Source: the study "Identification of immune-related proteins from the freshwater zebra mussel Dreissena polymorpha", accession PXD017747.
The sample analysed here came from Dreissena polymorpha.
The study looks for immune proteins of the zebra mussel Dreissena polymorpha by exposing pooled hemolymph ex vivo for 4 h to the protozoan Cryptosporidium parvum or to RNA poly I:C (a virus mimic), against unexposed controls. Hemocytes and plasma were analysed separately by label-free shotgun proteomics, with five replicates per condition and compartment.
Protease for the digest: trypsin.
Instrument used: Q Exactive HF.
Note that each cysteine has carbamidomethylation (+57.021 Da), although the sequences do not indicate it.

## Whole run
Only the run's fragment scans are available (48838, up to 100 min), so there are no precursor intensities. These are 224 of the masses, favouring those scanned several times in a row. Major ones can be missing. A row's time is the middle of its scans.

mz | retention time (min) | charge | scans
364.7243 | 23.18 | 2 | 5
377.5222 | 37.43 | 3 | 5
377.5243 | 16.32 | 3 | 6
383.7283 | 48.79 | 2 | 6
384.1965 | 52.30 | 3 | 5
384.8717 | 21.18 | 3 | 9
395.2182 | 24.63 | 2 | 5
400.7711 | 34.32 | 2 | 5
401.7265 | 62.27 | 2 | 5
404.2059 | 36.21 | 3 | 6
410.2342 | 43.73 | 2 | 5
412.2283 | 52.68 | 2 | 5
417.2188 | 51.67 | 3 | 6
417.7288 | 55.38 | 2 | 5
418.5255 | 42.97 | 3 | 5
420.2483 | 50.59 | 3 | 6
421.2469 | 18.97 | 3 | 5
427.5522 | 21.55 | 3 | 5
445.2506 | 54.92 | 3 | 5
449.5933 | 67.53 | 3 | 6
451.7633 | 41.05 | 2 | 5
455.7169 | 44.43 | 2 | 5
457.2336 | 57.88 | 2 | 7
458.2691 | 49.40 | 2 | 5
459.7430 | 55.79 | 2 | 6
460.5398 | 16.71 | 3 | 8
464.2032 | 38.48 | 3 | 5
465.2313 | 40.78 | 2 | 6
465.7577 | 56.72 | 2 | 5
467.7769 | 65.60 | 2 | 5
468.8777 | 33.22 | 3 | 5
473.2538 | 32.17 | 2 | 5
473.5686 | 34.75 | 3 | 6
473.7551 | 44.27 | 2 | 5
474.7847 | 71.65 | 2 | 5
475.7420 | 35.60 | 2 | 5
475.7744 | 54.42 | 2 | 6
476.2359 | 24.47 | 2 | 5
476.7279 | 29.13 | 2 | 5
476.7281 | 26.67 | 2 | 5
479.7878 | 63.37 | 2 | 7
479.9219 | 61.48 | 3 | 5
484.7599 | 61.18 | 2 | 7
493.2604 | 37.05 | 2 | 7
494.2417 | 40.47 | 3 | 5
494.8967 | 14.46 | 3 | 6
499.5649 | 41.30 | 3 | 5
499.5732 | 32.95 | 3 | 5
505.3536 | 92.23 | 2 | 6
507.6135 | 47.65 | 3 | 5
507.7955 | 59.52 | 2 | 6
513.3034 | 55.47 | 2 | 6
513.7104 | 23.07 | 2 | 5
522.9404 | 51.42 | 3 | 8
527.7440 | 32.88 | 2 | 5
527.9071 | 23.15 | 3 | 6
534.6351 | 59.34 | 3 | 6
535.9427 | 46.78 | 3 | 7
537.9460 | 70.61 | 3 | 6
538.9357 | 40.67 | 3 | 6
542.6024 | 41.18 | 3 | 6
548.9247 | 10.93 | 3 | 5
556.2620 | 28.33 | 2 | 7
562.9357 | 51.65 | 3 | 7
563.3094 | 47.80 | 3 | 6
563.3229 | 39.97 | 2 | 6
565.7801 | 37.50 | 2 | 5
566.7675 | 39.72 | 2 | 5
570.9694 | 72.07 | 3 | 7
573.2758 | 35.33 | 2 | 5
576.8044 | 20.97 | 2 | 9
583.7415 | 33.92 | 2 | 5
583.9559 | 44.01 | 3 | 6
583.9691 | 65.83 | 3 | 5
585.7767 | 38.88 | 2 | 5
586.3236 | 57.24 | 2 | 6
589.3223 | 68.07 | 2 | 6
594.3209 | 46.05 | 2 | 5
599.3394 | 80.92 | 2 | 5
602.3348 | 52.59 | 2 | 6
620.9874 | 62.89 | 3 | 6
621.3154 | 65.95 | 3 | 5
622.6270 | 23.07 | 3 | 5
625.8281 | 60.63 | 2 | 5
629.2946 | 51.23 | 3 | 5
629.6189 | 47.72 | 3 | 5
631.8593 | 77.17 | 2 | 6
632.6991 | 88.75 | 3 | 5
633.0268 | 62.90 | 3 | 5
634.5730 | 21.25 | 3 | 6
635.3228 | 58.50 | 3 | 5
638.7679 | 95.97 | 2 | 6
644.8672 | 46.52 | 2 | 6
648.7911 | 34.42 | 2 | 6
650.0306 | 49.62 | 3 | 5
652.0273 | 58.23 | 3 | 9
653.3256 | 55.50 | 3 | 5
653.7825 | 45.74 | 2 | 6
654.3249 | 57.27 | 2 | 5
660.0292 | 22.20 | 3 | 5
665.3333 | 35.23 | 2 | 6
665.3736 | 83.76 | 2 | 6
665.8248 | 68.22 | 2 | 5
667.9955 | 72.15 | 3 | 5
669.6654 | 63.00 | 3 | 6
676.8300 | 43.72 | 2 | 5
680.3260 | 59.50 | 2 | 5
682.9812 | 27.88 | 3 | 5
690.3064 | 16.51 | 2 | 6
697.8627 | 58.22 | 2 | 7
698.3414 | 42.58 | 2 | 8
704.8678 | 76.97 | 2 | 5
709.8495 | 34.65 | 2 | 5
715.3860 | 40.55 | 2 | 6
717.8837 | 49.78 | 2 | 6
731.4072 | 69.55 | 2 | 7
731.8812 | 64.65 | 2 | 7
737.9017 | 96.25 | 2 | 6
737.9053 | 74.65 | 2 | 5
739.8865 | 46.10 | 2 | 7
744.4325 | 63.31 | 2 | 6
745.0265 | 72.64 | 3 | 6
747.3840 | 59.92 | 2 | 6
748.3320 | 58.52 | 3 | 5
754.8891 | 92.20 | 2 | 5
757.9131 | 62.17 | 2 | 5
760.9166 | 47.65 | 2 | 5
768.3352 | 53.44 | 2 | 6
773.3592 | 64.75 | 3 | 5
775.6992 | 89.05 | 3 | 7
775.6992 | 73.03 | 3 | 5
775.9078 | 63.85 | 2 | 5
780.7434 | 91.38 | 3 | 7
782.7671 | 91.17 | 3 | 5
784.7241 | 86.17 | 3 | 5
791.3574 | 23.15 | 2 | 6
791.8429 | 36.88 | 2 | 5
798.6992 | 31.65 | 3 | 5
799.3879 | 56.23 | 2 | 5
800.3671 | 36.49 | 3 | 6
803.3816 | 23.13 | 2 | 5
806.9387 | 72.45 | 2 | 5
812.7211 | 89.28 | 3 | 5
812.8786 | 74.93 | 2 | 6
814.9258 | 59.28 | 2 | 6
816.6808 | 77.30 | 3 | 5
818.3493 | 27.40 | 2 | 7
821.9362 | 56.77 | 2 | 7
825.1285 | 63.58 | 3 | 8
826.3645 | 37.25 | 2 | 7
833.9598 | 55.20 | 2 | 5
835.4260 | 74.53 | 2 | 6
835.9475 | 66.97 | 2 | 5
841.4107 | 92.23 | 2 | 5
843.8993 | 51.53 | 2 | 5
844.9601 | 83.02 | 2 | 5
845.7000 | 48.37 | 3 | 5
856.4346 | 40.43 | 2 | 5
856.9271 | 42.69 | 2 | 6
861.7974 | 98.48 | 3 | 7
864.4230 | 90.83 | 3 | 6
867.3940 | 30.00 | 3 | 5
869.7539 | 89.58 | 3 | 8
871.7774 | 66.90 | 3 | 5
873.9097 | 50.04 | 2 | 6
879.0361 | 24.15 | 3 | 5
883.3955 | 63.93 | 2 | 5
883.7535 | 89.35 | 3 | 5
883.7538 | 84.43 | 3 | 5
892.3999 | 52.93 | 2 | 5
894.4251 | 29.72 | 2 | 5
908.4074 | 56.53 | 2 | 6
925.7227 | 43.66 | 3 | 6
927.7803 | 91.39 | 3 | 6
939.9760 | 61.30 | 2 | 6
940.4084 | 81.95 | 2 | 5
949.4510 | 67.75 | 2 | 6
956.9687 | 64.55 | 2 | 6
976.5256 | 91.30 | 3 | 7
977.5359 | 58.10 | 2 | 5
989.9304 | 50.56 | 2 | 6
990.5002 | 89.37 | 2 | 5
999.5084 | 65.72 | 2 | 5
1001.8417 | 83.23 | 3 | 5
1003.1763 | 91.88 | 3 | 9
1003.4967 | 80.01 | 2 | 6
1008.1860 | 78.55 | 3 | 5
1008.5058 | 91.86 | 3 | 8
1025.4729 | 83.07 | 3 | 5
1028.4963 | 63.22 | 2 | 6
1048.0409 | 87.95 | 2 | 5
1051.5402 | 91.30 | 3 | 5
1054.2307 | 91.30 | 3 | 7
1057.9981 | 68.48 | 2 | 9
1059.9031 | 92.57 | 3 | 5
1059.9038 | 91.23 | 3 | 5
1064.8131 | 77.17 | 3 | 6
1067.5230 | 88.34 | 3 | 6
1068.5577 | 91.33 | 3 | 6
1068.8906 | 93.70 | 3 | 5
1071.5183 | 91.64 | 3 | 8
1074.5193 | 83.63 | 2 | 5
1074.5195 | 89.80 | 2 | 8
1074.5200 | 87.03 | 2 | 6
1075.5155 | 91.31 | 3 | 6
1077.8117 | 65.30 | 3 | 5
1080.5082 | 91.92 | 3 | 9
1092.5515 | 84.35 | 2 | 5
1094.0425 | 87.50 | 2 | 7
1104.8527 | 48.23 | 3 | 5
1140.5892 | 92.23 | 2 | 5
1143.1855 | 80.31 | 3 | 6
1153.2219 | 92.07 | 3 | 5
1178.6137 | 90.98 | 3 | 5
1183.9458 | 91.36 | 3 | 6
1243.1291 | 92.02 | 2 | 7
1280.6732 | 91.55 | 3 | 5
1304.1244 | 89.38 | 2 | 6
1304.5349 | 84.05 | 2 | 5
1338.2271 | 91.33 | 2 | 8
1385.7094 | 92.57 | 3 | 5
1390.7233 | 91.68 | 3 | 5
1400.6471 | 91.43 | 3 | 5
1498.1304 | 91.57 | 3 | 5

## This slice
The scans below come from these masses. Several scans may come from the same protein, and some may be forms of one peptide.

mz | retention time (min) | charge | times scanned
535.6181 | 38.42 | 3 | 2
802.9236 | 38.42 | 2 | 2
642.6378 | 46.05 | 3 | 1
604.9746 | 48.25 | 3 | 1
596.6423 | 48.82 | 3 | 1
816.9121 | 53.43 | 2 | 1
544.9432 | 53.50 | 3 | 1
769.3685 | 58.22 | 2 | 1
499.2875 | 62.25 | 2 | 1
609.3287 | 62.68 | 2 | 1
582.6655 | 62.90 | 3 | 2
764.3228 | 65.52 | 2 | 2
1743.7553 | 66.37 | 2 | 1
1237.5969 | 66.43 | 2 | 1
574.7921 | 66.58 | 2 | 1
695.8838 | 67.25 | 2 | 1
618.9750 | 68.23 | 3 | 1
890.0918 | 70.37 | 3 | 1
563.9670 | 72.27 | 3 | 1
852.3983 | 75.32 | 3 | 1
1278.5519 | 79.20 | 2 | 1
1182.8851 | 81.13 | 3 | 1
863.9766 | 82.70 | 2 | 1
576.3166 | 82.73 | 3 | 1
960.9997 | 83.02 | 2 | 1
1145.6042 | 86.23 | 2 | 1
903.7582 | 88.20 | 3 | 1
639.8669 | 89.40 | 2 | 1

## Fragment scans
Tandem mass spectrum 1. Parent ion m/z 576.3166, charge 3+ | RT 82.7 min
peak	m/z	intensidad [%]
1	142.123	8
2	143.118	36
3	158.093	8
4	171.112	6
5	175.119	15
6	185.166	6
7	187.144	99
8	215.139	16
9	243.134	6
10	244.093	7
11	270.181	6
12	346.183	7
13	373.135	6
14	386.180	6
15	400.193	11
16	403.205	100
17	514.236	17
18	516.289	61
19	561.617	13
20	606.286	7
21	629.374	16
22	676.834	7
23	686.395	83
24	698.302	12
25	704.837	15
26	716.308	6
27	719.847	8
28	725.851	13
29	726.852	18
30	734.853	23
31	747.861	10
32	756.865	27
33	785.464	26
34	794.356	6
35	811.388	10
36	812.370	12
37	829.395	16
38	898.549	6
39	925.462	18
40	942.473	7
What it could be: {"LENEETLLVGILGNGR": "99%"}
Source protein: Complement component C3 (DPMN_128616, A0A9D4H4B5)
Assigned peaks: 175.119 (y1); 346.183 (y3); 403.205 (y4); 516.289 (y5); 629.374 (y6); 686.395 (y7); 785.464 (y8); 898.549 (y9); 243.134 (b2); 716.308 (b6); 829.395 (b7); 942.473 (b8); 158.093 (y1-17); 386.180 (y4-17); 698.302 (b6-18); 811.388 (b7-18); 812.370 (b7-17); 215.139 (a2); 143.118 (internal GI-28); 171.112 (internal GI); 244.093 (internal EN); 270.181 (internal LVG); 373.135 (internal ENE)

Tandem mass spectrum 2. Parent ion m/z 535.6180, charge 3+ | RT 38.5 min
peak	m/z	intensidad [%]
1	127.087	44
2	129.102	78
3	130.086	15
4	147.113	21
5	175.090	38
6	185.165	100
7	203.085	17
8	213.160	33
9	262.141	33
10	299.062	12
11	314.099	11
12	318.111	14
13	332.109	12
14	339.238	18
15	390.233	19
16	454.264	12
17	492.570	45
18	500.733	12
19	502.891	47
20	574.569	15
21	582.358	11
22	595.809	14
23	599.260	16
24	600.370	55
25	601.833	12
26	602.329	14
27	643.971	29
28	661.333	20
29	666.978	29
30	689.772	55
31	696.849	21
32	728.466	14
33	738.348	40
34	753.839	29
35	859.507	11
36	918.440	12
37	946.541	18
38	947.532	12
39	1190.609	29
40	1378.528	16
What it could be: {"VLAMDESMKPIKDK": "99%"}
Source protein: Complement component C3 (DPMN_128616, A0A9D4H4B5)
Assigned peaks: 147.113 (y1); 262.141 (y2); 390.233 (y3); 600.370 (y5); 728.466 (y6); 859.507 (y7); 946.541 (y8); 1190.609 (y10); 595.809 (y10^2+); 661.333 (y11^2+); 696.849 (y12^2+); 213.160 (b2); 129.102 (y1-18); 130.086 (y1-17); 582.358 (y5-18); 185.165 (a2); 314.099 (internal DES-18); 318.111 (internal AMD); 332.109 (internal DES); 339.238 (internal KPI); 454.264 (internal PIKD)

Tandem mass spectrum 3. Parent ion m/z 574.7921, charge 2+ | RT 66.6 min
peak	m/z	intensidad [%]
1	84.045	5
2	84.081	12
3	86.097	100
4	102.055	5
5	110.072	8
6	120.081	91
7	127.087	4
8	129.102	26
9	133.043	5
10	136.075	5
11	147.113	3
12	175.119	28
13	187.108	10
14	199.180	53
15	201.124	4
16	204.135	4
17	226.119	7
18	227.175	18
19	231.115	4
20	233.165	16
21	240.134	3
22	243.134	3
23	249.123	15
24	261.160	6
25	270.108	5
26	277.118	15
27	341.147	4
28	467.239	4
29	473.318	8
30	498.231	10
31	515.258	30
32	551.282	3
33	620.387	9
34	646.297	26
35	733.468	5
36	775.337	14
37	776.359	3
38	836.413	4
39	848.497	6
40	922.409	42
What it could be: {"LIFEMPQDR": "99%"}
Source protein: Ras GTPase-activating-like protein IQGAP1 (DPMN_106592, A0A9D4K591)
Assigned peaks: 175.119 (y1); 515.258 (y4); 646.297 (y5); 775.337 (y6); 922.409 (y7); 227.175 (b2); 498.231 (y4-17); 199.180 (a2); 226.119 (internal PQ); 233.165 (internal IF-28); 249.123 (internal FE-28); 261.160 (internal IF); 277.118 (internal FE); 341.147 (internal PQD); 84.045 (immonium E-18); 86.097 (immonium L/I); 102.055 (immonium E); 120.081 (immonium F)

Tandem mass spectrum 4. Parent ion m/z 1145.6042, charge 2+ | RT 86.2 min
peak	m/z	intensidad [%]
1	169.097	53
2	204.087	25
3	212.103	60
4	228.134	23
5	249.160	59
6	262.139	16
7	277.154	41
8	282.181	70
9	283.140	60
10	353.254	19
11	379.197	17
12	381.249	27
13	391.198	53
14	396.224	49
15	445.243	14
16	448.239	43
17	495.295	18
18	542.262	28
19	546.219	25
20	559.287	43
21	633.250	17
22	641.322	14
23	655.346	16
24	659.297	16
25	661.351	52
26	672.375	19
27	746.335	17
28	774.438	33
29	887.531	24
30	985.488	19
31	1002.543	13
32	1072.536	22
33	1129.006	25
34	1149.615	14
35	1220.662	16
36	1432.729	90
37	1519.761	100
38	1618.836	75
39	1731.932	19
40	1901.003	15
What it could be: {"YINPAIVSPDAFDIINVSVDK": "99%"}
Source protein: Ras GTPase-activating-like protein IQGAP1 (DPMN_106592, A0A9D4K591)
Assigned peaks: 262.139 (y2); 448.239 (y4); 661.351 (y6); 774.438 (y7); 887.531 (y8); 1002.543 (y9); 1149.615 (y10); 1220.662 (y11); 1432.729 (y13); 1519.761 (y14); 1618.836 (y15); 1731.932 (y16); 277.154 (b2); 391.198 (b3); 559.287 (b5); 672.375 (b6); 542.262 (b5-17); 655.346 (b6-17); 249.160 (a2); 169.097 (internal PA); 212.103 (internal NP); 228.134 (internal IN); 282.181 (internal PAI); 283.140 (internal NPA); 381.249 (internal PAIV); 396.224 (internal INPA); 546.219 (internal PDAFD)

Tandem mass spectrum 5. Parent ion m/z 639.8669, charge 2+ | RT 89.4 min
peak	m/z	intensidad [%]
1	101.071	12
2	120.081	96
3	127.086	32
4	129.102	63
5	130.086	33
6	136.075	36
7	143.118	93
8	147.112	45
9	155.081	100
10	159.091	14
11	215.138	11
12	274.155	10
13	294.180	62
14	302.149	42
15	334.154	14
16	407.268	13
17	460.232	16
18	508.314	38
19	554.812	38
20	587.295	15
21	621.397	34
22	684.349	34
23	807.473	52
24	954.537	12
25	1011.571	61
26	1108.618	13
What it could be: {"GIPGFWLTIFK": "99%"}
Source protein: Nucleosome assembly protein 1-like 1 (DPMN_000797, A0A9D4RQ98)
Assigned peaks: 147.112 (y1); 294.180 (y2); 407.268 (y3); 508.314 (y4); 621.397 (y5); 807.473 (y6); 954.537 (y7); 1011.571 (y8); 1108.618 (y9); 554.812 (y9^2+); 129.102 (y1-18); 130.086 (y1-17); 143.118 (a2); 127.086 (internal PG-28); 155.081 (internal PG); 215.138 (internal LT); 302.149 (internal PGF); 334.154 (internal FW); 120.081 (immonium F); 159.091 (immonium W)

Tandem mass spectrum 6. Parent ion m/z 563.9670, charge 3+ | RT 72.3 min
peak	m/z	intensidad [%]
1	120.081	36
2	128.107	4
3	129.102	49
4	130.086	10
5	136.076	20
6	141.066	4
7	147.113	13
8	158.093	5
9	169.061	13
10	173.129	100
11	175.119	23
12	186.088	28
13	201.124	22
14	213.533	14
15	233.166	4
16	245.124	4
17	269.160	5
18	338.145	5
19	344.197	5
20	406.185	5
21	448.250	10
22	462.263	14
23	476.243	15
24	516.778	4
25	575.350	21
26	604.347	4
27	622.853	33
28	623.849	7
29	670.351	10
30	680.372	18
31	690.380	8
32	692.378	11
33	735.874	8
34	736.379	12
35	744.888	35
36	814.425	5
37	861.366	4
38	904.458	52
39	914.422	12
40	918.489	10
What it could be: {"SLEDGLREVDLSISR selected as M+1": "99%"}
Source protein: Aldehyde dehydrogenase domain-containing protein (DPMN_053372, A0A9D4HNS4)
Assigned peaks: 175.119 (y1); 462.263 (y4); 575.350 (y5); 690.380 (y6); 918.489 (y8); 622.853 (y11^2+); 680.372 (y12^2+); 744.888 (y13^2+); 201.124 (b2); 158.093 (y1-17); 245.124 (y2-17); 735.874 (y13-18^2+); 736.379 (y13-17^2+); 173.129 (a2)

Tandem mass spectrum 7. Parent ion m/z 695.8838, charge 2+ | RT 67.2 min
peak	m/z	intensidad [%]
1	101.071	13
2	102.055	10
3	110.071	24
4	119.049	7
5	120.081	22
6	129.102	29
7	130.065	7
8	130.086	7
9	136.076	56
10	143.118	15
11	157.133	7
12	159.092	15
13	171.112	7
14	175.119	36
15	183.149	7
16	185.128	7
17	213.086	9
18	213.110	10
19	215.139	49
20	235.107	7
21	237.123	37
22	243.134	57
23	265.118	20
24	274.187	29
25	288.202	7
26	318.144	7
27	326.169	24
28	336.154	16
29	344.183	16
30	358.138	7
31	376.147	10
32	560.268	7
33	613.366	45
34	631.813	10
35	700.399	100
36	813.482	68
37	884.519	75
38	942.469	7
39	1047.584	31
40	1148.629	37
What it could be: {"LETYAISPIEVR": "99%"}
Source protein: Complement component C3 (DPMN_128616, A0A9D4H4B5)
Assigned peaks: 175.119 (y1); 274.187 (y2); 613.366 (y5); 700.399 (y6); 813.482 (y7); 884.519 (y8); 1047.584 (y9); 1148.629 (y10); 243.134 (b2); 344.183 (b3); 326.169 (b3-18); 560.268 (b5-18); 215.139 (a2); 157.133 (internal AI-28); 185.128 (internal AI); 235.107 (internal YA); 237.123 (internal TY-28); 265.118 (internal TY); 318.144 (internal TYA-18); 336.154 (internal TYA); 102.055 (immonium E); 136.076 (immonium Y)

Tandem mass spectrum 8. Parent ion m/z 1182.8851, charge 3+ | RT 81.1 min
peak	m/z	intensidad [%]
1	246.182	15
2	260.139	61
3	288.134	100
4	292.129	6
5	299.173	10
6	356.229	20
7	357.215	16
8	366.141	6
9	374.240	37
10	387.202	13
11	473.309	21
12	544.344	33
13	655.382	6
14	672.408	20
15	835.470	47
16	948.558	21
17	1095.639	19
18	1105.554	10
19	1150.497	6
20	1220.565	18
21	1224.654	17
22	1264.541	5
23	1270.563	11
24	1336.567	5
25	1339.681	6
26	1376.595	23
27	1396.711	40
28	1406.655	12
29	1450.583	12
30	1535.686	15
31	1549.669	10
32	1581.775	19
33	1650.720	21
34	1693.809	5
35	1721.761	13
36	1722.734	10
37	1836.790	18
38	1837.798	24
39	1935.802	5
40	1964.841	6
What it could be: {"TWVNYGLDRDWEDADQGQGDEFLYQAVQVK selected as M+1": "98%"}
Source protein: Aldehyde dehydrogenase domain-containing protein (DPMN_053372, A0A9D4HNS4)
Assigned peaks: 246.182 (y2); 374.240 (y3); 473.309 (y4); 544.344 (y5); 672.408 (y6); 835.470 (y7); 948.558 (y8); 1095.639 (y9); 1224.654 (y10); 1339.681 (y11); 1396.711 (y12); 1581.775 (y14); 288.134 (b2); 387.202 (b3); 1105.554 (b9); 1220.565 (b10); 1406.655 (b11); 1535.686 (b12); 1650.720 (b13); 1721.761 (b14); 1836.790 (b15); 1964.841 (b16); 356.229 (y3-18); 357.215 (y3-17); 655.382 (y6-17); 260.139 (a2); 292.129 (internal YQ); 299.173 (internal QAV); 1837.798 (b15 iso1)

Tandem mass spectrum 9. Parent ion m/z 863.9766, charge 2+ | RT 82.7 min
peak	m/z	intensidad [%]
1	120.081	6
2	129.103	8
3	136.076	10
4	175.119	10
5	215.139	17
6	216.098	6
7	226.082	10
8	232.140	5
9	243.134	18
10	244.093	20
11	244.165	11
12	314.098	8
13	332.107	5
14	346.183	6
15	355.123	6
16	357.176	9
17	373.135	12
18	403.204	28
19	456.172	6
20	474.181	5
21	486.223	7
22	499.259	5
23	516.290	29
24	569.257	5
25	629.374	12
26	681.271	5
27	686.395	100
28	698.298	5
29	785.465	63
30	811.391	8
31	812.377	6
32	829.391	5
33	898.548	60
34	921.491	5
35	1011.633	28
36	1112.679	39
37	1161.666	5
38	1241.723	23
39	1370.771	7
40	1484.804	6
The same neutral mass as scan 1, in a different charge state and at about the same time. Shared peaks include scan 1's y1, y3, y4, y5, y6, y7, y8 and y9.
What it could be: {"LENEETLLVGILGNGR": "90%"}
Source protein: Complement component C3 (DPMN_128616, A0A9D4H4B5)
Assigned peaks: 175.119 (y1); 232.140 (y2); 346.183 (y3); 403.204 (y4); 516.290 (y5); 629.374 (y6); 686.395 (y7); 785.465 (y8); 898.548 (y9); 1011.633 (y10); 1112.679 (y11); 1241.723 (y12); 1370.771 (y13); 1484.804 (y14); 243.134 (b2); 357.176 (b3); 486.223 (b4); 829.391 (b7); 499.259 (y5-17); 698.298 (b6-18); 811.391 (b7-18); 812.377 (b7-17); 215.139 (a2); 216.098 (internal EN-28); 226.082 (internal EN-18); 244.093 (internal EN); 355.123 (internal ENE-18); 373.135 (internal ENE); 474.181 (internal NEET)

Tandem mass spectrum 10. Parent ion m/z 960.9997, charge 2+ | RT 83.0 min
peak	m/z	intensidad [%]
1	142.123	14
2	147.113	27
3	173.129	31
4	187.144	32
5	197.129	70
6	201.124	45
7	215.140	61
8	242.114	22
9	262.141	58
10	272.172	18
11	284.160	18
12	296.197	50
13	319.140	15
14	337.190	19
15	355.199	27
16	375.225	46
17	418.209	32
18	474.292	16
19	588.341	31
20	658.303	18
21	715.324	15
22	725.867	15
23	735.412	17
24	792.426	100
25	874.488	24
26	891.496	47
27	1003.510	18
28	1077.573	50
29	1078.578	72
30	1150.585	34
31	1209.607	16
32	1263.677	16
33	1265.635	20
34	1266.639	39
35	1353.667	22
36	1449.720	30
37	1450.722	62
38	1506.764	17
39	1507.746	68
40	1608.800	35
What it could be: {"LTVTGPSGMWVGFNVIDK": "99%"}
Source protein: Complement component C3 (DPMN_128616, A0A9D4H4B5)
Assigned peaks: 147.113 (y1); 262.141 (y2); 375.225 (y3); 474.292 (y4); 588.341 (y5); 735.412 (y6); 792.426 (y7); 891.496 (y8); 1077.573 (y9); 1265.635 (y11); 1449.720 (y13); 1506.764 (y14); 215.140 (b2); 197.129 (b2-18); 296.197 (b3-18); 187.144 (a2); 173.129 (internal TV-28); 201.124 (internal TV); 242.114 (internal GPS); 319.140 (internal GFN); 355.199 (internal VTGP); 418.209 (internal VGFN); 658.303 (internal PSGMWV)

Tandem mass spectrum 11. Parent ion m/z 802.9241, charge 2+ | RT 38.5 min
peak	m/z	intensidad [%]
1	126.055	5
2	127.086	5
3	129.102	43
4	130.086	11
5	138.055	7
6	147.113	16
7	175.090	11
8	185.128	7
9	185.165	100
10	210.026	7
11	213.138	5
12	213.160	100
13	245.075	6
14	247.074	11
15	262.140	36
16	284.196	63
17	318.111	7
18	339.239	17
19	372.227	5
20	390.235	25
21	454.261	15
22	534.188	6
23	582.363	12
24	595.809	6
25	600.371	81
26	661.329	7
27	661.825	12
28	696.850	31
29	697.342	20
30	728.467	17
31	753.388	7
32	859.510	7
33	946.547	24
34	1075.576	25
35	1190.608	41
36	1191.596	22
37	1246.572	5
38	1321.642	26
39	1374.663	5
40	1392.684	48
The same neutral mass as scan 2, at another charge and at about the same time. Shared peaks include scan 2's y5, y6, y7, y8, y10, y10^2+, y11^2+ and y12^2+.
What it could be: {"VLAMDESMKPIKDK": "99%"}
Source protein: Complement component C3 (DPMN_128616, A0A9D4H4B5)
Assigned peaks: 147.113 (y1); 262.140 (y2); 390.235 (y3); 600.371 (y5); 728.467 (y6); 859.510 (y7); 946.547 (y8); 1075.576 (y9); 1190.608 (y10); 595.809 (y10^2+); 1321.642 (y11); 661.329 (y11^2+); 1392.684 (y12); 696.850 (y12^2+); 753.388 (y13^2+); 213.160 (b2); 284.196 (b3); 129.102 (y1-18); 130.086 (y1-17); 372.227 (y3-18); 582.363 (y5-18); 1374.663 (y12-18); 185.165 (a2); 185.128 (internal LA); 245.075 (internal DE); 247.074 (internal MD); 318.111 (internal AMD); 339.239 (internal KPI)

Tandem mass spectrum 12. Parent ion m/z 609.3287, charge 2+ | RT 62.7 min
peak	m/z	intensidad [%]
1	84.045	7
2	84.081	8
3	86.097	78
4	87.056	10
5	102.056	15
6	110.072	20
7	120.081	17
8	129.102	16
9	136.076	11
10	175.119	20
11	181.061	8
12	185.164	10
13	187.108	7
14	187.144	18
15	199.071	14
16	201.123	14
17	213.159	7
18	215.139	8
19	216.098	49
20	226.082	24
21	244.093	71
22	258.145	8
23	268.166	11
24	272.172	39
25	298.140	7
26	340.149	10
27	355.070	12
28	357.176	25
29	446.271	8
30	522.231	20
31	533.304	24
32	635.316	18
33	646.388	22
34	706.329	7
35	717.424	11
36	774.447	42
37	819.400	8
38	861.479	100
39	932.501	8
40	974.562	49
What it could be: {"NELSGALSGLTR": "99%"}
Source protein: threonine--tRNA ligase (DPMN_048285, A0A9D4DAY6)
Assigned peaks: 175.119 (y1); 446.271 (y4); 533.304 (y5); 646.388 (y6); 717.424 (y7); 774.447 (y8); 861.479 (y9); 974.562 (y10); 244.093 (b2); 357.176 (b3); 226.082 (b2-18); 340.149 (b3-17); 87.056 (a1); 216.098 (a2); 187.144 (internal LT-28); 201.123 (internal LS); 215.139 (internal LT); 258.145 (internal LSG); 84.045 (immonium E-18); 86.097 (immonium L/I); 102.056 (immonium E)

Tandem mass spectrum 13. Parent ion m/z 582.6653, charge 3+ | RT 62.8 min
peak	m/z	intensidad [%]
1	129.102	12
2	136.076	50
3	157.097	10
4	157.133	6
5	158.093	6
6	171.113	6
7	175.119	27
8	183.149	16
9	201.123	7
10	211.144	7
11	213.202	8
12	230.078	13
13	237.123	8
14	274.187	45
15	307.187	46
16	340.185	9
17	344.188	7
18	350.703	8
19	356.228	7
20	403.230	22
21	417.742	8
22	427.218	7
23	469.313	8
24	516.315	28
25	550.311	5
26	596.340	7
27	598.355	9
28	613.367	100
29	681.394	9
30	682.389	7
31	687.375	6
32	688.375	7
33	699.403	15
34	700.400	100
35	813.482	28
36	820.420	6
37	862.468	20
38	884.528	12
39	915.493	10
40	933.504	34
Relative to scan 7, this peptide measures about 355.22 Da heavier. The peaks in common include scan 7's y1, y2, y5, y6, y7 and y8. Shifted by that mass: that scan's b2 to 598.355 (b6 here), b3 to 699.403 (b7 here).
What it could be: {"LGGKLETYAISPIEVR": "99%"}
Source protein: Complement component C3 (DPMN_128616, A0A9D4H4B5)
Assigned peaks: 175.119 (y1); 274.187 (y2); 403.230 (y3); 516.315 (y4); 613.367 (y5); 307.187 (y5^2+); 700.400 (y6); 350.703 (y6^2+); 813.482 (y7); 884.528 (y8); 171.113 (b2); 356.228 (b4); 469.313 (b5); 598.355 (b6); 699.403 (b7); 862.468 (b8); 933.504 (b9); 158.093 (y1-17); 596.340 (y5-17); 687.375 (y12-17^2+); 681.394 (b7-18); 915.493 (b9-18); 183.149 (internal PI-28); 201.123 (internal IS); 211.144 (internal PI); 340.185 (internal PIE); 427.218 (internal SPIE); 136.076 (immonium Y)

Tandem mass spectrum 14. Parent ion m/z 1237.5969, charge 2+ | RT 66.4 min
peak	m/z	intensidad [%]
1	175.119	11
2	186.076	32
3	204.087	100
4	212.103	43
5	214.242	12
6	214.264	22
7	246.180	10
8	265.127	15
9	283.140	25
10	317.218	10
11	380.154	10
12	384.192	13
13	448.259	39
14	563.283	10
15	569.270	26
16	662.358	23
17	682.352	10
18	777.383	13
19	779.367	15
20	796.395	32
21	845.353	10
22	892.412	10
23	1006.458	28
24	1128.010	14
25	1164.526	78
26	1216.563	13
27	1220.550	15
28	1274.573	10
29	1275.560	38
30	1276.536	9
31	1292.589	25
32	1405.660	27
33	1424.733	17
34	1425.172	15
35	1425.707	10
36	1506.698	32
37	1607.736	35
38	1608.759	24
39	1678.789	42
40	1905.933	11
What it could be: {"NPATGQNLATTLQGTNDDVDMAVK": "99%"}
Source protein: Aldehyde dehydrogenase domain-containing protein (DPMN_053372, A0A9D4HNS4)
Assigned peaks: 246.180 (y2); 317.218 (y3); 448.259 (y4); 563.283 (y5); 662.358 (y6); 777.383 (y7); 892.412 (y8); 1006.458 (y9); 1164.526 (y11); 1292.589 (y12); 1405.660 (y13); 1506.698 (y14); 1607.736 (y15); 1678.789 (y16); 1905.933 (y18); 212.103 (b2); 283.140 (b3); 384.192 (b4); 569.270 (b6); 796.395 (b8); 1274.573 (y12-18); 1275.560 (y12-17); 265.127 (b3-18); 779.367 (b8-17)

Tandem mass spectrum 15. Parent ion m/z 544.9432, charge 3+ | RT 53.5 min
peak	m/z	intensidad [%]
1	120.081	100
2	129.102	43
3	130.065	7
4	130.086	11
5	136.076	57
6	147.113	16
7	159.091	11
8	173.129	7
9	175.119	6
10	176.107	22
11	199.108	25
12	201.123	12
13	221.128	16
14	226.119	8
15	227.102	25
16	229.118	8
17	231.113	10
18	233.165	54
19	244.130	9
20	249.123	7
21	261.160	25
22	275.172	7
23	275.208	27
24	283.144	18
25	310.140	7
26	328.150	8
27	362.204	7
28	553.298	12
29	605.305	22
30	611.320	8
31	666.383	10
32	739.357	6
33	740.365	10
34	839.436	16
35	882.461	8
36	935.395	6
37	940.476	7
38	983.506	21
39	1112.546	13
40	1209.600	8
What it could be: {"IFYPETTDIYDKK": "99%"}
Source protein: Ras GTPase-activating-like protein IQGAP1 (DPMN_106592, A0A9D4K591)
Assigned peaks: 147.113 (y1); 275.208 (y2); 553.298 (y4); 666.383 (y5); 882.461 (y7); 983.506 (y8); 1112.546 (y9); 1209.600 (y10); 605.305 (y10^2+); 261.160 (b2); 129.102 (y1-18); 130.086 (y1-17); 233.165 (a2); 199.108 (internal PE-28); 201.123 (internal DI-28); 227.102 (internal PE); 229.118 (internal DI); 244.130 (internal DK); 310.140 (internal PET-18); 328.150 (internal PET); 120.081 (immonium F); 136.076 (immonium Y)

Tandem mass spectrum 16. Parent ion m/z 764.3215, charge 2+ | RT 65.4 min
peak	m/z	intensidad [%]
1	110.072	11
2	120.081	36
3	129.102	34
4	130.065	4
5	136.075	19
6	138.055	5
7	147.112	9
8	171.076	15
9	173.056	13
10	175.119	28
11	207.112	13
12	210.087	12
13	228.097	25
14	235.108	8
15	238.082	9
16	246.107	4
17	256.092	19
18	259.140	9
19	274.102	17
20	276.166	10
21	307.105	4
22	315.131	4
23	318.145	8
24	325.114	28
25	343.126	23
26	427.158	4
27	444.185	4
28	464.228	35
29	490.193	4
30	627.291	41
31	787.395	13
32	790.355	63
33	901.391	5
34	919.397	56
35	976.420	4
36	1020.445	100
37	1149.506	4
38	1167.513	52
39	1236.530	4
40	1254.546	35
What it could be: {"DGTSFTEYYGMTR": "99%"}
Source protein: Uncharacterized protein (DPMN_128618, A0A9D4H3H2)
Assigned peaks: 175.119 (y1); 276.166 (y2); 464.228 (y4); 627.291 (y5); 790.355 (y6); 919.397 (y7); 1020.445 (y8); 1167.513 (y9); 1254.546 (y10); 173.056 (b2); 274.102 (b3); 259.140 (y2-17); 901.391 (y7-18); 1149.506 (y9-18); 1236.530 (y10-18); 256.092 (b3-18); 343.126 (b4-18); 490.193 (b5-18); 246.107 (a3); 207.112 (internal SF-28); 235.108 (internal SF); 120.081 (immonium F); 136.075 (immonium Y)

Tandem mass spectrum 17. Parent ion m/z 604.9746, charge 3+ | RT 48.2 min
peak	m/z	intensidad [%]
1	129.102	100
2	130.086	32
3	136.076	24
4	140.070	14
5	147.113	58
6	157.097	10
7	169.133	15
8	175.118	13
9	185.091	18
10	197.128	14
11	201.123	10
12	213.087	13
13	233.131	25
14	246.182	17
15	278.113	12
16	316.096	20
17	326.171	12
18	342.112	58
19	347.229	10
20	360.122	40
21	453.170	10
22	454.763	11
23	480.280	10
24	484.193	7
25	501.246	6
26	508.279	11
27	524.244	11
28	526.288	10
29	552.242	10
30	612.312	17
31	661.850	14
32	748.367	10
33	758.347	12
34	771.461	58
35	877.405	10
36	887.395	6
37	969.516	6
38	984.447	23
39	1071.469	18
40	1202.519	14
What it could be: {"ETM[+15.9949]IVDAEHPVEVTVK": "90%"}
Source protein: Complement component C3 (DPMN_128616, A0A9D4H4B5)
Assigned peaks: 147.113 (y1); 246.182 (y2); 347.229 (y3); 771.461 (y7); 454.763 (y8^2+); 612.312 (y11^2+); 661.850 (y12^2+); 129.102 (y1-18); 130.086 (y1-17); 213.087 (b2-18); 360.122 (b3-18); 526.288 (b5-64); 326.171 (internal PVE); 453.170 (internal DAEH)

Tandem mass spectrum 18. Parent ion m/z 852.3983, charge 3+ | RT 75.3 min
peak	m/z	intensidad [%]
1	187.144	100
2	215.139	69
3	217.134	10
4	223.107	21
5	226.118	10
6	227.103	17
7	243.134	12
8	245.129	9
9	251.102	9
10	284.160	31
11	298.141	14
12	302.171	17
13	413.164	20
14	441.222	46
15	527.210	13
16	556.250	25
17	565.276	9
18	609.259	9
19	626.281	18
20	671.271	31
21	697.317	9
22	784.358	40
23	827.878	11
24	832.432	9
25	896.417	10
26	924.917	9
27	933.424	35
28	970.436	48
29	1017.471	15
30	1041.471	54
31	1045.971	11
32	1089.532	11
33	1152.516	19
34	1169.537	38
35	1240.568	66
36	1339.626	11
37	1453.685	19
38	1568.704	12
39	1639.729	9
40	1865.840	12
What it could be: {"TLSYGPAPEADNVAQAWLDDHER": "99%"}
Source protein: Aldehyde dehydrogenase domain-containing protein (DPMN_053372, A0A9D4HNS4)
Assigned peaks: 441.222 (y3); 556.250 (y4); 671.271 (y5); 784.358 (y6); 970.436 (y7); 1041.471 (y8); 1169.537 (y9); 1240.568 (y10); 1339.626 (y11); 1453.685 (y12); 1568.704 (y13); 1639.729 (y14); 1865.840 (y16); 933.424 (y16^2+); 1017.471 (y18^2+); 1045.971 (y19^2+); 215.139 (b2); 302.171 (b3); 1152.516 (y9-17); 924.917 (y16-17^2+); 284.160 (b3-18); 187.144 (a2); 223.107 (internal SY-28); 226.118 (internal GPA); 227.103 (internal PE); 251.102 (internal SY); 298.141 (internal APE); 413.164 (internal PEAD); 527.210 (internal PEADN); 626.281 (internal PEADNV)

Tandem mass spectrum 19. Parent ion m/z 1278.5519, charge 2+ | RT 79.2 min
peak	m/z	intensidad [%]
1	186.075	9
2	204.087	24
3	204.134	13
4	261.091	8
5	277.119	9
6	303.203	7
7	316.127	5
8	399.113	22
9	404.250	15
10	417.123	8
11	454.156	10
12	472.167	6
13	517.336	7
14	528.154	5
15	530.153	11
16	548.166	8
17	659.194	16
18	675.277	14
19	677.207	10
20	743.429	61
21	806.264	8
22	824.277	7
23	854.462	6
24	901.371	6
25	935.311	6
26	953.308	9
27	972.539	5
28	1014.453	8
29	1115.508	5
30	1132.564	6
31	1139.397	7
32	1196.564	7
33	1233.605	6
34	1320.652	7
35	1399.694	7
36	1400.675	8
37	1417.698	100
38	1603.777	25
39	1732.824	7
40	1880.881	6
What it could be: {"EGDDMEFEWPSTCTQPELTVGK": "99%"}
Source protein: Uncharacterized protein (DPMN_128618, A0A9D4H3H2)
Assigned peaks: 204.134 (y2); 303.203 (y3); 404.250 (y4); 517.336 (y5); 743.429 (y7); 972.539 (y9); 1132.564 (y10); 1233.605 (y11); 1320.652 (y12); 1417.698 (y13); 1603.777 (y14); 1732.824 (y15); 417.123 (b4); 548.166 (b5); 677.207 (b6); 824.277 (b7); 953.308 (b8); 1139.397 (b9); 854.462 (y8-17); 1399.694 (y13-18); 1400.675 (y13-17); 399.113 (b4-18); 530.153 (b5-18); 659.194 (b6-18); 806.264 (b7-18); 935.311 (b8-18); 261.091 (internal ME); 277.119 (internal EF); 316.127 (internal EW); 675.277 (internal PSTCTQ)

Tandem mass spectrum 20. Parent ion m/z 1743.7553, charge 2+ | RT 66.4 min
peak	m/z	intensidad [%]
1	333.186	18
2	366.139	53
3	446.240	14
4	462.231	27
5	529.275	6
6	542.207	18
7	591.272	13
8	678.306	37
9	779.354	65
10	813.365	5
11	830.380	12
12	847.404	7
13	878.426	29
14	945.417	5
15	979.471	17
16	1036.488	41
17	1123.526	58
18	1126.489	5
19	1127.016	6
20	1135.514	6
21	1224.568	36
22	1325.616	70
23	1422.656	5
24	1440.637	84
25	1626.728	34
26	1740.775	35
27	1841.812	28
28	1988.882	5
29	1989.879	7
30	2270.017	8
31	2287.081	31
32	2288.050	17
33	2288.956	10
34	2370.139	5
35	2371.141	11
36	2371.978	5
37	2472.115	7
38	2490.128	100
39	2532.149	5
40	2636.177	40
What it could be: no reliable match

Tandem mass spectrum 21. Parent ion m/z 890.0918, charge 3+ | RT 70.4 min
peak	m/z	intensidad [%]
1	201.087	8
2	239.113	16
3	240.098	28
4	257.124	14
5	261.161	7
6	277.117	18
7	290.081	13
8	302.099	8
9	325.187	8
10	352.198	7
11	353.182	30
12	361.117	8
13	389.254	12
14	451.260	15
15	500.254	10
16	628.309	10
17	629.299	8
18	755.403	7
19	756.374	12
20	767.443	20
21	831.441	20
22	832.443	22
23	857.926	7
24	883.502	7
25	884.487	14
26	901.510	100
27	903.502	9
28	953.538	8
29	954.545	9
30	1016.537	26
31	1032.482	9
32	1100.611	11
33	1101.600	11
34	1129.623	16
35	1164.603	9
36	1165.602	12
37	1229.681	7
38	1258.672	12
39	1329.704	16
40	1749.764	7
What it could be: {"QQIFEAGFECEAELDPSNTLNKK": "90%"}
Source protein: threonine--tRNA ligase (DPMN_048285, A0A9D4DAY6)
Assigned peaks: 389.254 (y3); 901.510 (y8); 451.260 (y8^2+); 1016.537 (y9); 1129.623 (y10); 1258.672 (y11); 1329.704 (y12); 257.124 (b2); 883.502 (y8-18); 884.487 (y8-17); 239.113 (b2-18); 240.098 (b2-17); 352.198 (b3-18); 353.182 (b3-17); 500.254 (b4-17); 628.309 (b5-18); 629.299 (b5-17); 756.374 (b7-18); 1032.482 (b9-18); 1749.764 (b15-18); 201.087 (internal EA); 261.161 (internal IF); 277.117 (internal FE); 290.081 (internal EC); 361.117 (internal CEA)

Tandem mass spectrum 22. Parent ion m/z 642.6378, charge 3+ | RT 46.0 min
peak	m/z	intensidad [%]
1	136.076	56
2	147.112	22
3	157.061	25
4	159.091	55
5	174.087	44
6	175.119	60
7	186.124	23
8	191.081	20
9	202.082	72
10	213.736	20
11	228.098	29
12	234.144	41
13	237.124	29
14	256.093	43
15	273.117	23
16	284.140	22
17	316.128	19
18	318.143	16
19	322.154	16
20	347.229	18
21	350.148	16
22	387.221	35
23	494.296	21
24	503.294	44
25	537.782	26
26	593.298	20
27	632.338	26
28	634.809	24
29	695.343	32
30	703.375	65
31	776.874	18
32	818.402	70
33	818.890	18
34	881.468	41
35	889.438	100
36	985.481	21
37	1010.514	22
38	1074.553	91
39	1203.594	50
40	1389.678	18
What it could be: {"NSATYWEGKADAESLQR": "99%"}
Source protein: threonine--tRNA ligase (DPMN_048285, A0A9D4DAY6)
Assigned peaks: 175.119 (y1); 503.294 (y4); 632.338 (y5); 703.375 (y6); 818.402 (y7); 889.438 (y8); 1074.553 (y10); 537.782 (y10^2+); 1203.594 (y11); 1389.678 (y12); 695.343 (y12^2+); 776.874 (y13^2+); 202.082 (b2); 273.117 (b3); 593.298 (y11-18^2+); 818.890 (y14-17^2+); 256.093 (b3-17); 174.087 (a2); 186.124 (internal GK); 316.128 (internal WE); 322.154 (internal YW-28); 350.148 (internal YW); 136.076 (immonium Y); 159.091 (immonium W)

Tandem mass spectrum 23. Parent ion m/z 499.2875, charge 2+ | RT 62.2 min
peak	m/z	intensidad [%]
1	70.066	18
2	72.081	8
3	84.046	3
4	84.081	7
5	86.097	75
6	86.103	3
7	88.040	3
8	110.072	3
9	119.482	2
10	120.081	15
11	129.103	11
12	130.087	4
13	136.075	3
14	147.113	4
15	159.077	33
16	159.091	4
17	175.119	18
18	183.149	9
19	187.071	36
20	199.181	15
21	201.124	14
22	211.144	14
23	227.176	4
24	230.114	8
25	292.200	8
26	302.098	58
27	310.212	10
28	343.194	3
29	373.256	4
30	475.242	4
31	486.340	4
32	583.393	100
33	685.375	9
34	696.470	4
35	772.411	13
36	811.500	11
What it could be: {"DADIPIVVR": "99%"}
Source protein: Aldehyde dehydrogenase domain-containing protein (DPMN_053372, A0A9D4HNS4)
Assigned peaks: 175.119 (y1); 373.256 (y3); 486.340 (y4); 583.393 (y5); 292.200 (y5^2+); 696.470 (y6); 811.500 (y7); 187.071 (b2); 302.098 (b3); 88.040 (a1); 159.077 (a2); 183.149 (internal IP-28); 211.144 (internal IP); 310.212 (internal PIV); 70.066 (immonium P); 72.081 (immonium V); 86.097 (immonium L/I)

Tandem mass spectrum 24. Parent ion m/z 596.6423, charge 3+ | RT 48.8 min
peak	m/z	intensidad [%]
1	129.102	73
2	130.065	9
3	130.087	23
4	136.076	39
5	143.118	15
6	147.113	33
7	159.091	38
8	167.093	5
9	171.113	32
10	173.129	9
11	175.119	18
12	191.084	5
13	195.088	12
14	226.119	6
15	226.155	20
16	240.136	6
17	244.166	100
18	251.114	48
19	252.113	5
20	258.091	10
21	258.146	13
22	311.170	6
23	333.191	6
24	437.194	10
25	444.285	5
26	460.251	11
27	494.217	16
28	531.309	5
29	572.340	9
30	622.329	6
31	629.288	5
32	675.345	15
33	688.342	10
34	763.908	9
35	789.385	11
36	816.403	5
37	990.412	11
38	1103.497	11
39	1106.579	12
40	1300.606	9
What it could be: {"LGSMVGHNSGYIQSLPK": "99%"}
Source protein: Nucleosome assembly protein 1-like 1 (DPMN_000797, A0A9D4RQ98)
Assigned peaks: 147.113 (y1); 244.166 (y2); 444.285 (y4); 572.340 (y5); 1106.579 (y10); 622.329 (y11^2+); 171.113 (b2); 258.146 (b3); 1103.497 (b11); 129.102 (y1-18); 130.087 (y1-17); 226.155 (y2-18); 240.136 (b3-18); 143.118 (a2); 167.093 (internal GH-28); 195.088 (internal GH); 136.076 (immonium Y)

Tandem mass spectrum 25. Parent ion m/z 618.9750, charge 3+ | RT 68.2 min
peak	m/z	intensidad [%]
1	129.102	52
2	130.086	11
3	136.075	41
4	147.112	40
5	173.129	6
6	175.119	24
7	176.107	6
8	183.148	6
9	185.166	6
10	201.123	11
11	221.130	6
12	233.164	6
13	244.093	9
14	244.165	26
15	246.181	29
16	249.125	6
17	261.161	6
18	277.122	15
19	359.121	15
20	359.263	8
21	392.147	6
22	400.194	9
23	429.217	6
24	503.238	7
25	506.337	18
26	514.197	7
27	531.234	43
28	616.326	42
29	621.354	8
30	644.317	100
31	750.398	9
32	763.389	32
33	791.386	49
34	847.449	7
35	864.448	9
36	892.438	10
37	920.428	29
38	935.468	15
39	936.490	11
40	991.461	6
What it could be: {"NREMLFEANEDFIVK": "99%"}
Source protein: Ras GTPase-activating-like protein IQGAP1 (DPMN_106592, A0A9D4K591)
Assigned peaks: 147.112 (y1); 246.181 (y2); 359.263 (y3); 506.337 (y4); 621.354 (y5); 750.398 (y6); 864.448 (y7); 935.468 (y8); 400.194 (b3); 531.234 (b4); 644.317 (b5); 791.386 (b6); 920.428 (b7); 991.461 (b8); 129.102 (y1-18); 130.086 (y1-17); 503.238 (a4); 616.326 (a5); 763.389 (a6); 892.438 (a7); 233.164 (internal LF-28); 244.093 (internal NE); 261.161 (internal LF); 359.121 (internal NED); 392.147 (internal EDF)

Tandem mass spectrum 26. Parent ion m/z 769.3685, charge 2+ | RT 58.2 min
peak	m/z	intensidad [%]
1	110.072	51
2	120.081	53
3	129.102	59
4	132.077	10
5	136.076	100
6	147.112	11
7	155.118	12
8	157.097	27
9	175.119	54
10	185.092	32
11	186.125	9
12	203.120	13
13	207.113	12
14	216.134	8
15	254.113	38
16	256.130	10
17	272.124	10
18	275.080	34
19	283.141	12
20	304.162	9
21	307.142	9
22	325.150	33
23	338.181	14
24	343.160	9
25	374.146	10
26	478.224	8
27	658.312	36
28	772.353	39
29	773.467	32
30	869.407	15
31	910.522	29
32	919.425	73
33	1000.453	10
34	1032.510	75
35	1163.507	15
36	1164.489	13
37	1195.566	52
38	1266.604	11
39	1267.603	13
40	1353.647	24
What it could be: {"SPSAYLFNPQEER": "99%"}
Source protein: Neutral ceramidase (DPMN_035704, A0A9D4RM88)
Assigned peaks: 175.119 (y1); 304.162 (y2); 658.312 (y5); 772.353 (y6); 919.425 (y7); 1032.510 (y8); 1195.566 (y9); 1266.604 (y10); 1353.647 (y11); 185.092 (b2); 272.124 (b3); 343.160 (b4); 254.113 (b3-18); 325.150 (b4-18); 157.097 (a2); 256.130 (internal PSA); 120.081 (immonium F); 136.076 (immonium Y); 1267.603 (y10 iso1)

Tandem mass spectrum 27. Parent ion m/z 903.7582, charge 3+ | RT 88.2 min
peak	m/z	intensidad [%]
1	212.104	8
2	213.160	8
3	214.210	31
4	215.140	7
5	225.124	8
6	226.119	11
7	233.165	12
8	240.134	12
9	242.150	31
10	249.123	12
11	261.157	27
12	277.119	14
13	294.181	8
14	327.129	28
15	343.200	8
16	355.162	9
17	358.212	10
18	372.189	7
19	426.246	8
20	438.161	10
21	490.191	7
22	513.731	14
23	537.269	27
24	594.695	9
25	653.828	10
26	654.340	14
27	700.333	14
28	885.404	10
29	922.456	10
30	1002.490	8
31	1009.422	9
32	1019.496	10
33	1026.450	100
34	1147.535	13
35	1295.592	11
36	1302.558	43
What it could be: {"EKDPMGFTLQFIFEPNDYFENK": "90%"}
Source protein: Nucleosome assembly protein 1-like 1 (DPMN_000797, A0A9D4RQ98)
Assigned peaks: 261.157 (y2); 537.269 (y4); 700.333 (y5); 1026.450 (y8); 513.731 (y8^2+); 1302.558 (y10); 1019.496 (b9); 1147.535 (b10); 372.189 (y3-18); 1009.422 (y8-17); 240.134 (b2-18); 355.162 (b3-18); 212.104 (internal PN); 215.140 (internal TL); 242.150 (internal LQ); 249.123 (internal FT); 277.119 (internal FE); 327.129 (internal PND); 343.200 (internal TLQ); 490.191 (internal PNDY)

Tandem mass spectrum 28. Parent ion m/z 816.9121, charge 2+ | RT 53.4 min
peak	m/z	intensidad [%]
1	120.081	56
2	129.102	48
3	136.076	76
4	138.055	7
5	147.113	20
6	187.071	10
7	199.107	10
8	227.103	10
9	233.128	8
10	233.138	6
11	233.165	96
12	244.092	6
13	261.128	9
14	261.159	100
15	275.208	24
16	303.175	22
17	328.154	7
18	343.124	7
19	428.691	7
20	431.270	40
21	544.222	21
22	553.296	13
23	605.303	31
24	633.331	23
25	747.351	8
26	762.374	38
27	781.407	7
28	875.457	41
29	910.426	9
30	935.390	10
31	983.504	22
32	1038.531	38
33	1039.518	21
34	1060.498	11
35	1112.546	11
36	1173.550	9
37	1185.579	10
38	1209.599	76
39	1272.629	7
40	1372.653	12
Same neutral mass as scan 15, in a different charge state and at about the same time. Recurring here: scan 15's b2, y1, y2, y4, y8, y9, y10 and y10^2+.
What it could be: {"IFYPETTDIYDKK": "99%"}
Source protein: Ras GTPase-activating-like protein IQGAP1 (DPMN_106592, A0A9D4K591)
Assigned peaks: 147.113 (y1); 275.208 (y2); 553.296 (y4); 781.407 (y6); 983.504 (y8); 1112.546 (y9); 1209.599 (y10); 605.303 (y10^2+); 1372.653 (y11); 261.159 (b2); 129.102 (y1-18); 233.165 (a2); 199.107 (internal PE-28); 227.103 (internal PE); 544.222 (internal PETTD); 120.081 (immonium F); 136.076 (immonium Y)

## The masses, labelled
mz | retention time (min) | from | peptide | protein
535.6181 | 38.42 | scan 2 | VLAMDESMKPIKDK | Complement component C3 (A0A9D4H4B5)
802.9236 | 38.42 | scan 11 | VLAMDESMKPIKDK | Complement component C3 (A0A9D4H4B5)
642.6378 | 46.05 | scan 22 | NSATYWEGKADAESLQR | threonine--tRNA ligase (A0A9D4DAY6)
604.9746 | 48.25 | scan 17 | ETM[+15.9949]IVDAEHPVEVTVK | Complement component C3 (A0A9D4H4B5)
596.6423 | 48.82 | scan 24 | LGSMVGHNSGYIQSLPK | Nucleosome assembly protein 1-like 1 (A0A9D4RQ98)
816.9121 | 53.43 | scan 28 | IFYPETTDIYDKK | Ras GTPase-activating-like protein IQGAP1 (A0A9D4K591)
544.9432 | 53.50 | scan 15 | IFYPETTDIYDKK | Ras GTPase-activating-like protein IQGAP1 (A0A9D4K591)
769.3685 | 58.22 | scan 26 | SPSAYLFNPQEER | Neutral ceramidase (A0A9D4RM88)
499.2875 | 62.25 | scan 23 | DADIPIVVR | Aldehyde dehydrogenase domain-containing protein (A0A9D4HNS4)
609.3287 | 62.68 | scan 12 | NELSGALSGLTR | threonine--tRNA ligase (A0A9D4DAY6)
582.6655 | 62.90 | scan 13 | LGGKLETYAISPIEVR | Complement component C3 (A0A9D4H4B5)
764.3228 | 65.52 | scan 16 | DGTSFTEYYGMTR | Uncharacterized protein (A0A9D4H3H2)
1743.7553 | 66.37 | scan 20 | unknown | -
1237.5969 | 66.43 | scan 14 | NPATGQNLATTLQGTNDDVDMAVK | Aldehyde dehydrogenase domain-containing protein (A0A9D4HNS4)
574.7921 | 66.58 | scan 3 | LIFEMPQDR | Ras GTPase-activating-like protein IQGAP1 (A0A9D4K591)
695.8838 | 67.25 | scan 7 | LETYAISPIEVR | Complement component C3 (A0A9D4H4B5)
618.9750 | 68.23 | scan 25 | NREMLFEANEDFIVK | Ras GTPase-activating-like protein IQGAP1 (A0A9D4K591)
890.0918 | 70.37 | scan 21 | QQIFEAGFECEAELDPSNTLNKK | threonine--tRNA ligase (A0A9D4DAY6)
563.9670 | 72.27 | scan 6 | SLEDGLREVDLSISR selected as M+1 | Aldehyde dehydrogenase domain-containing protein (A0A9D4HNS4)
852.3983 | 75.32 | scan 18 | TLSYGPAPEADNVAQAWLDDHER | Aldehyde dehydrogenase domain-containing protein (A0A9D4HNS4)
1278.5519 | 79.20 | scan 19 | EGDDMEFEWPSTCTQPELTVGK | Uncharacterized protein (A0A9D4H3H2)
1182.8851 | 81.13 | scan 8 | TWVNYGLDRDWEDADQGQGDEFLYQAVQVK selected as M+1 | Aldehyde dehydrogenase domain-containing protein (A0A9D4HNS4)
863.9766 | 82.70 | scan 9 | LENEETLLVGILGNGR | Complement component C3 (A0A9D4H4B5)
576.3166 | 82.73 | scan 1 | LENEETLLVGILGNGR | Complement component C3 (A0A9D4H4B5)
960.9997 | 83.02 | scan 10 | LTVTGPSGMWVGFNVIDK | Complement component C3 (A0A9D4H4B5)
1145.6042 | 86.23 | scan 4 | YINPAIVSPDAFDIINVSVDK | Ras GTPase-activating-like protein IQGAP1 (A0A9D4K591)
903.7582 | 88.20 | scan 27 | EKDPMGFTLQFIFEPNDYFENK | Nucleosome assembly protein 1-like 1 (A0A9D4RQ98)
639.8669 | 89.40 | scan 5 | GIPGFWLTIFK | Nucleosome assembly protein 1-like 1 (A0A9D4RQ98)

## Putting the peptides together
- Scans 1, 2, 7, 9, 10, 11, 13 and 17: 6 peptides of Complement component C3 (DPMN_128616, A0A9D4H4B5). These scans cover residues 31-46, 65-80, 146-159, 209-224 and 561-578 of its 1083 residues.
- Scans 3, 4, 15, 25 and 28: 4 peptides of Ras GTPase-activating-like protein IQGAP1 (DPMN_106592, A0A9D4K591). These scans cover residues 249-261, 859-873, 1111-1119 and 1317-1337 of its 1609 residues.
- Scans 5, 24 and 27: 3 peptides of Nucleosome assembly protein 1-like 1 (DPMN_000797, A0A9D4RQ98). These scans cover residues 57-73, 188-198 and 227-248 of its 409 residues.
- Scans 6, 8, 14, 18 and 23: 5 peptides of Aldehyde dehydrogenase domain-containing protein (DPMN_053372, A0A9D4HNS4). These scans cover residues 20-42, 65-88, 140-148, 631-645 and 781-810 of its 822 residues.
- Scans 12, 21 and 22: 3 peptides of threonine--tRNA ligase (DPMN_048285, A0A9D4DAY6). These scans cover residues 254-270, 417-428 and 614-636 of its 703 residues.
- Scans 16 and 19: 2 peptides of Uncharacterized protein (DPMN_128618, A0A9D4H3H2). These scans cover residues 3-24 and 32-44 of its 83 residues.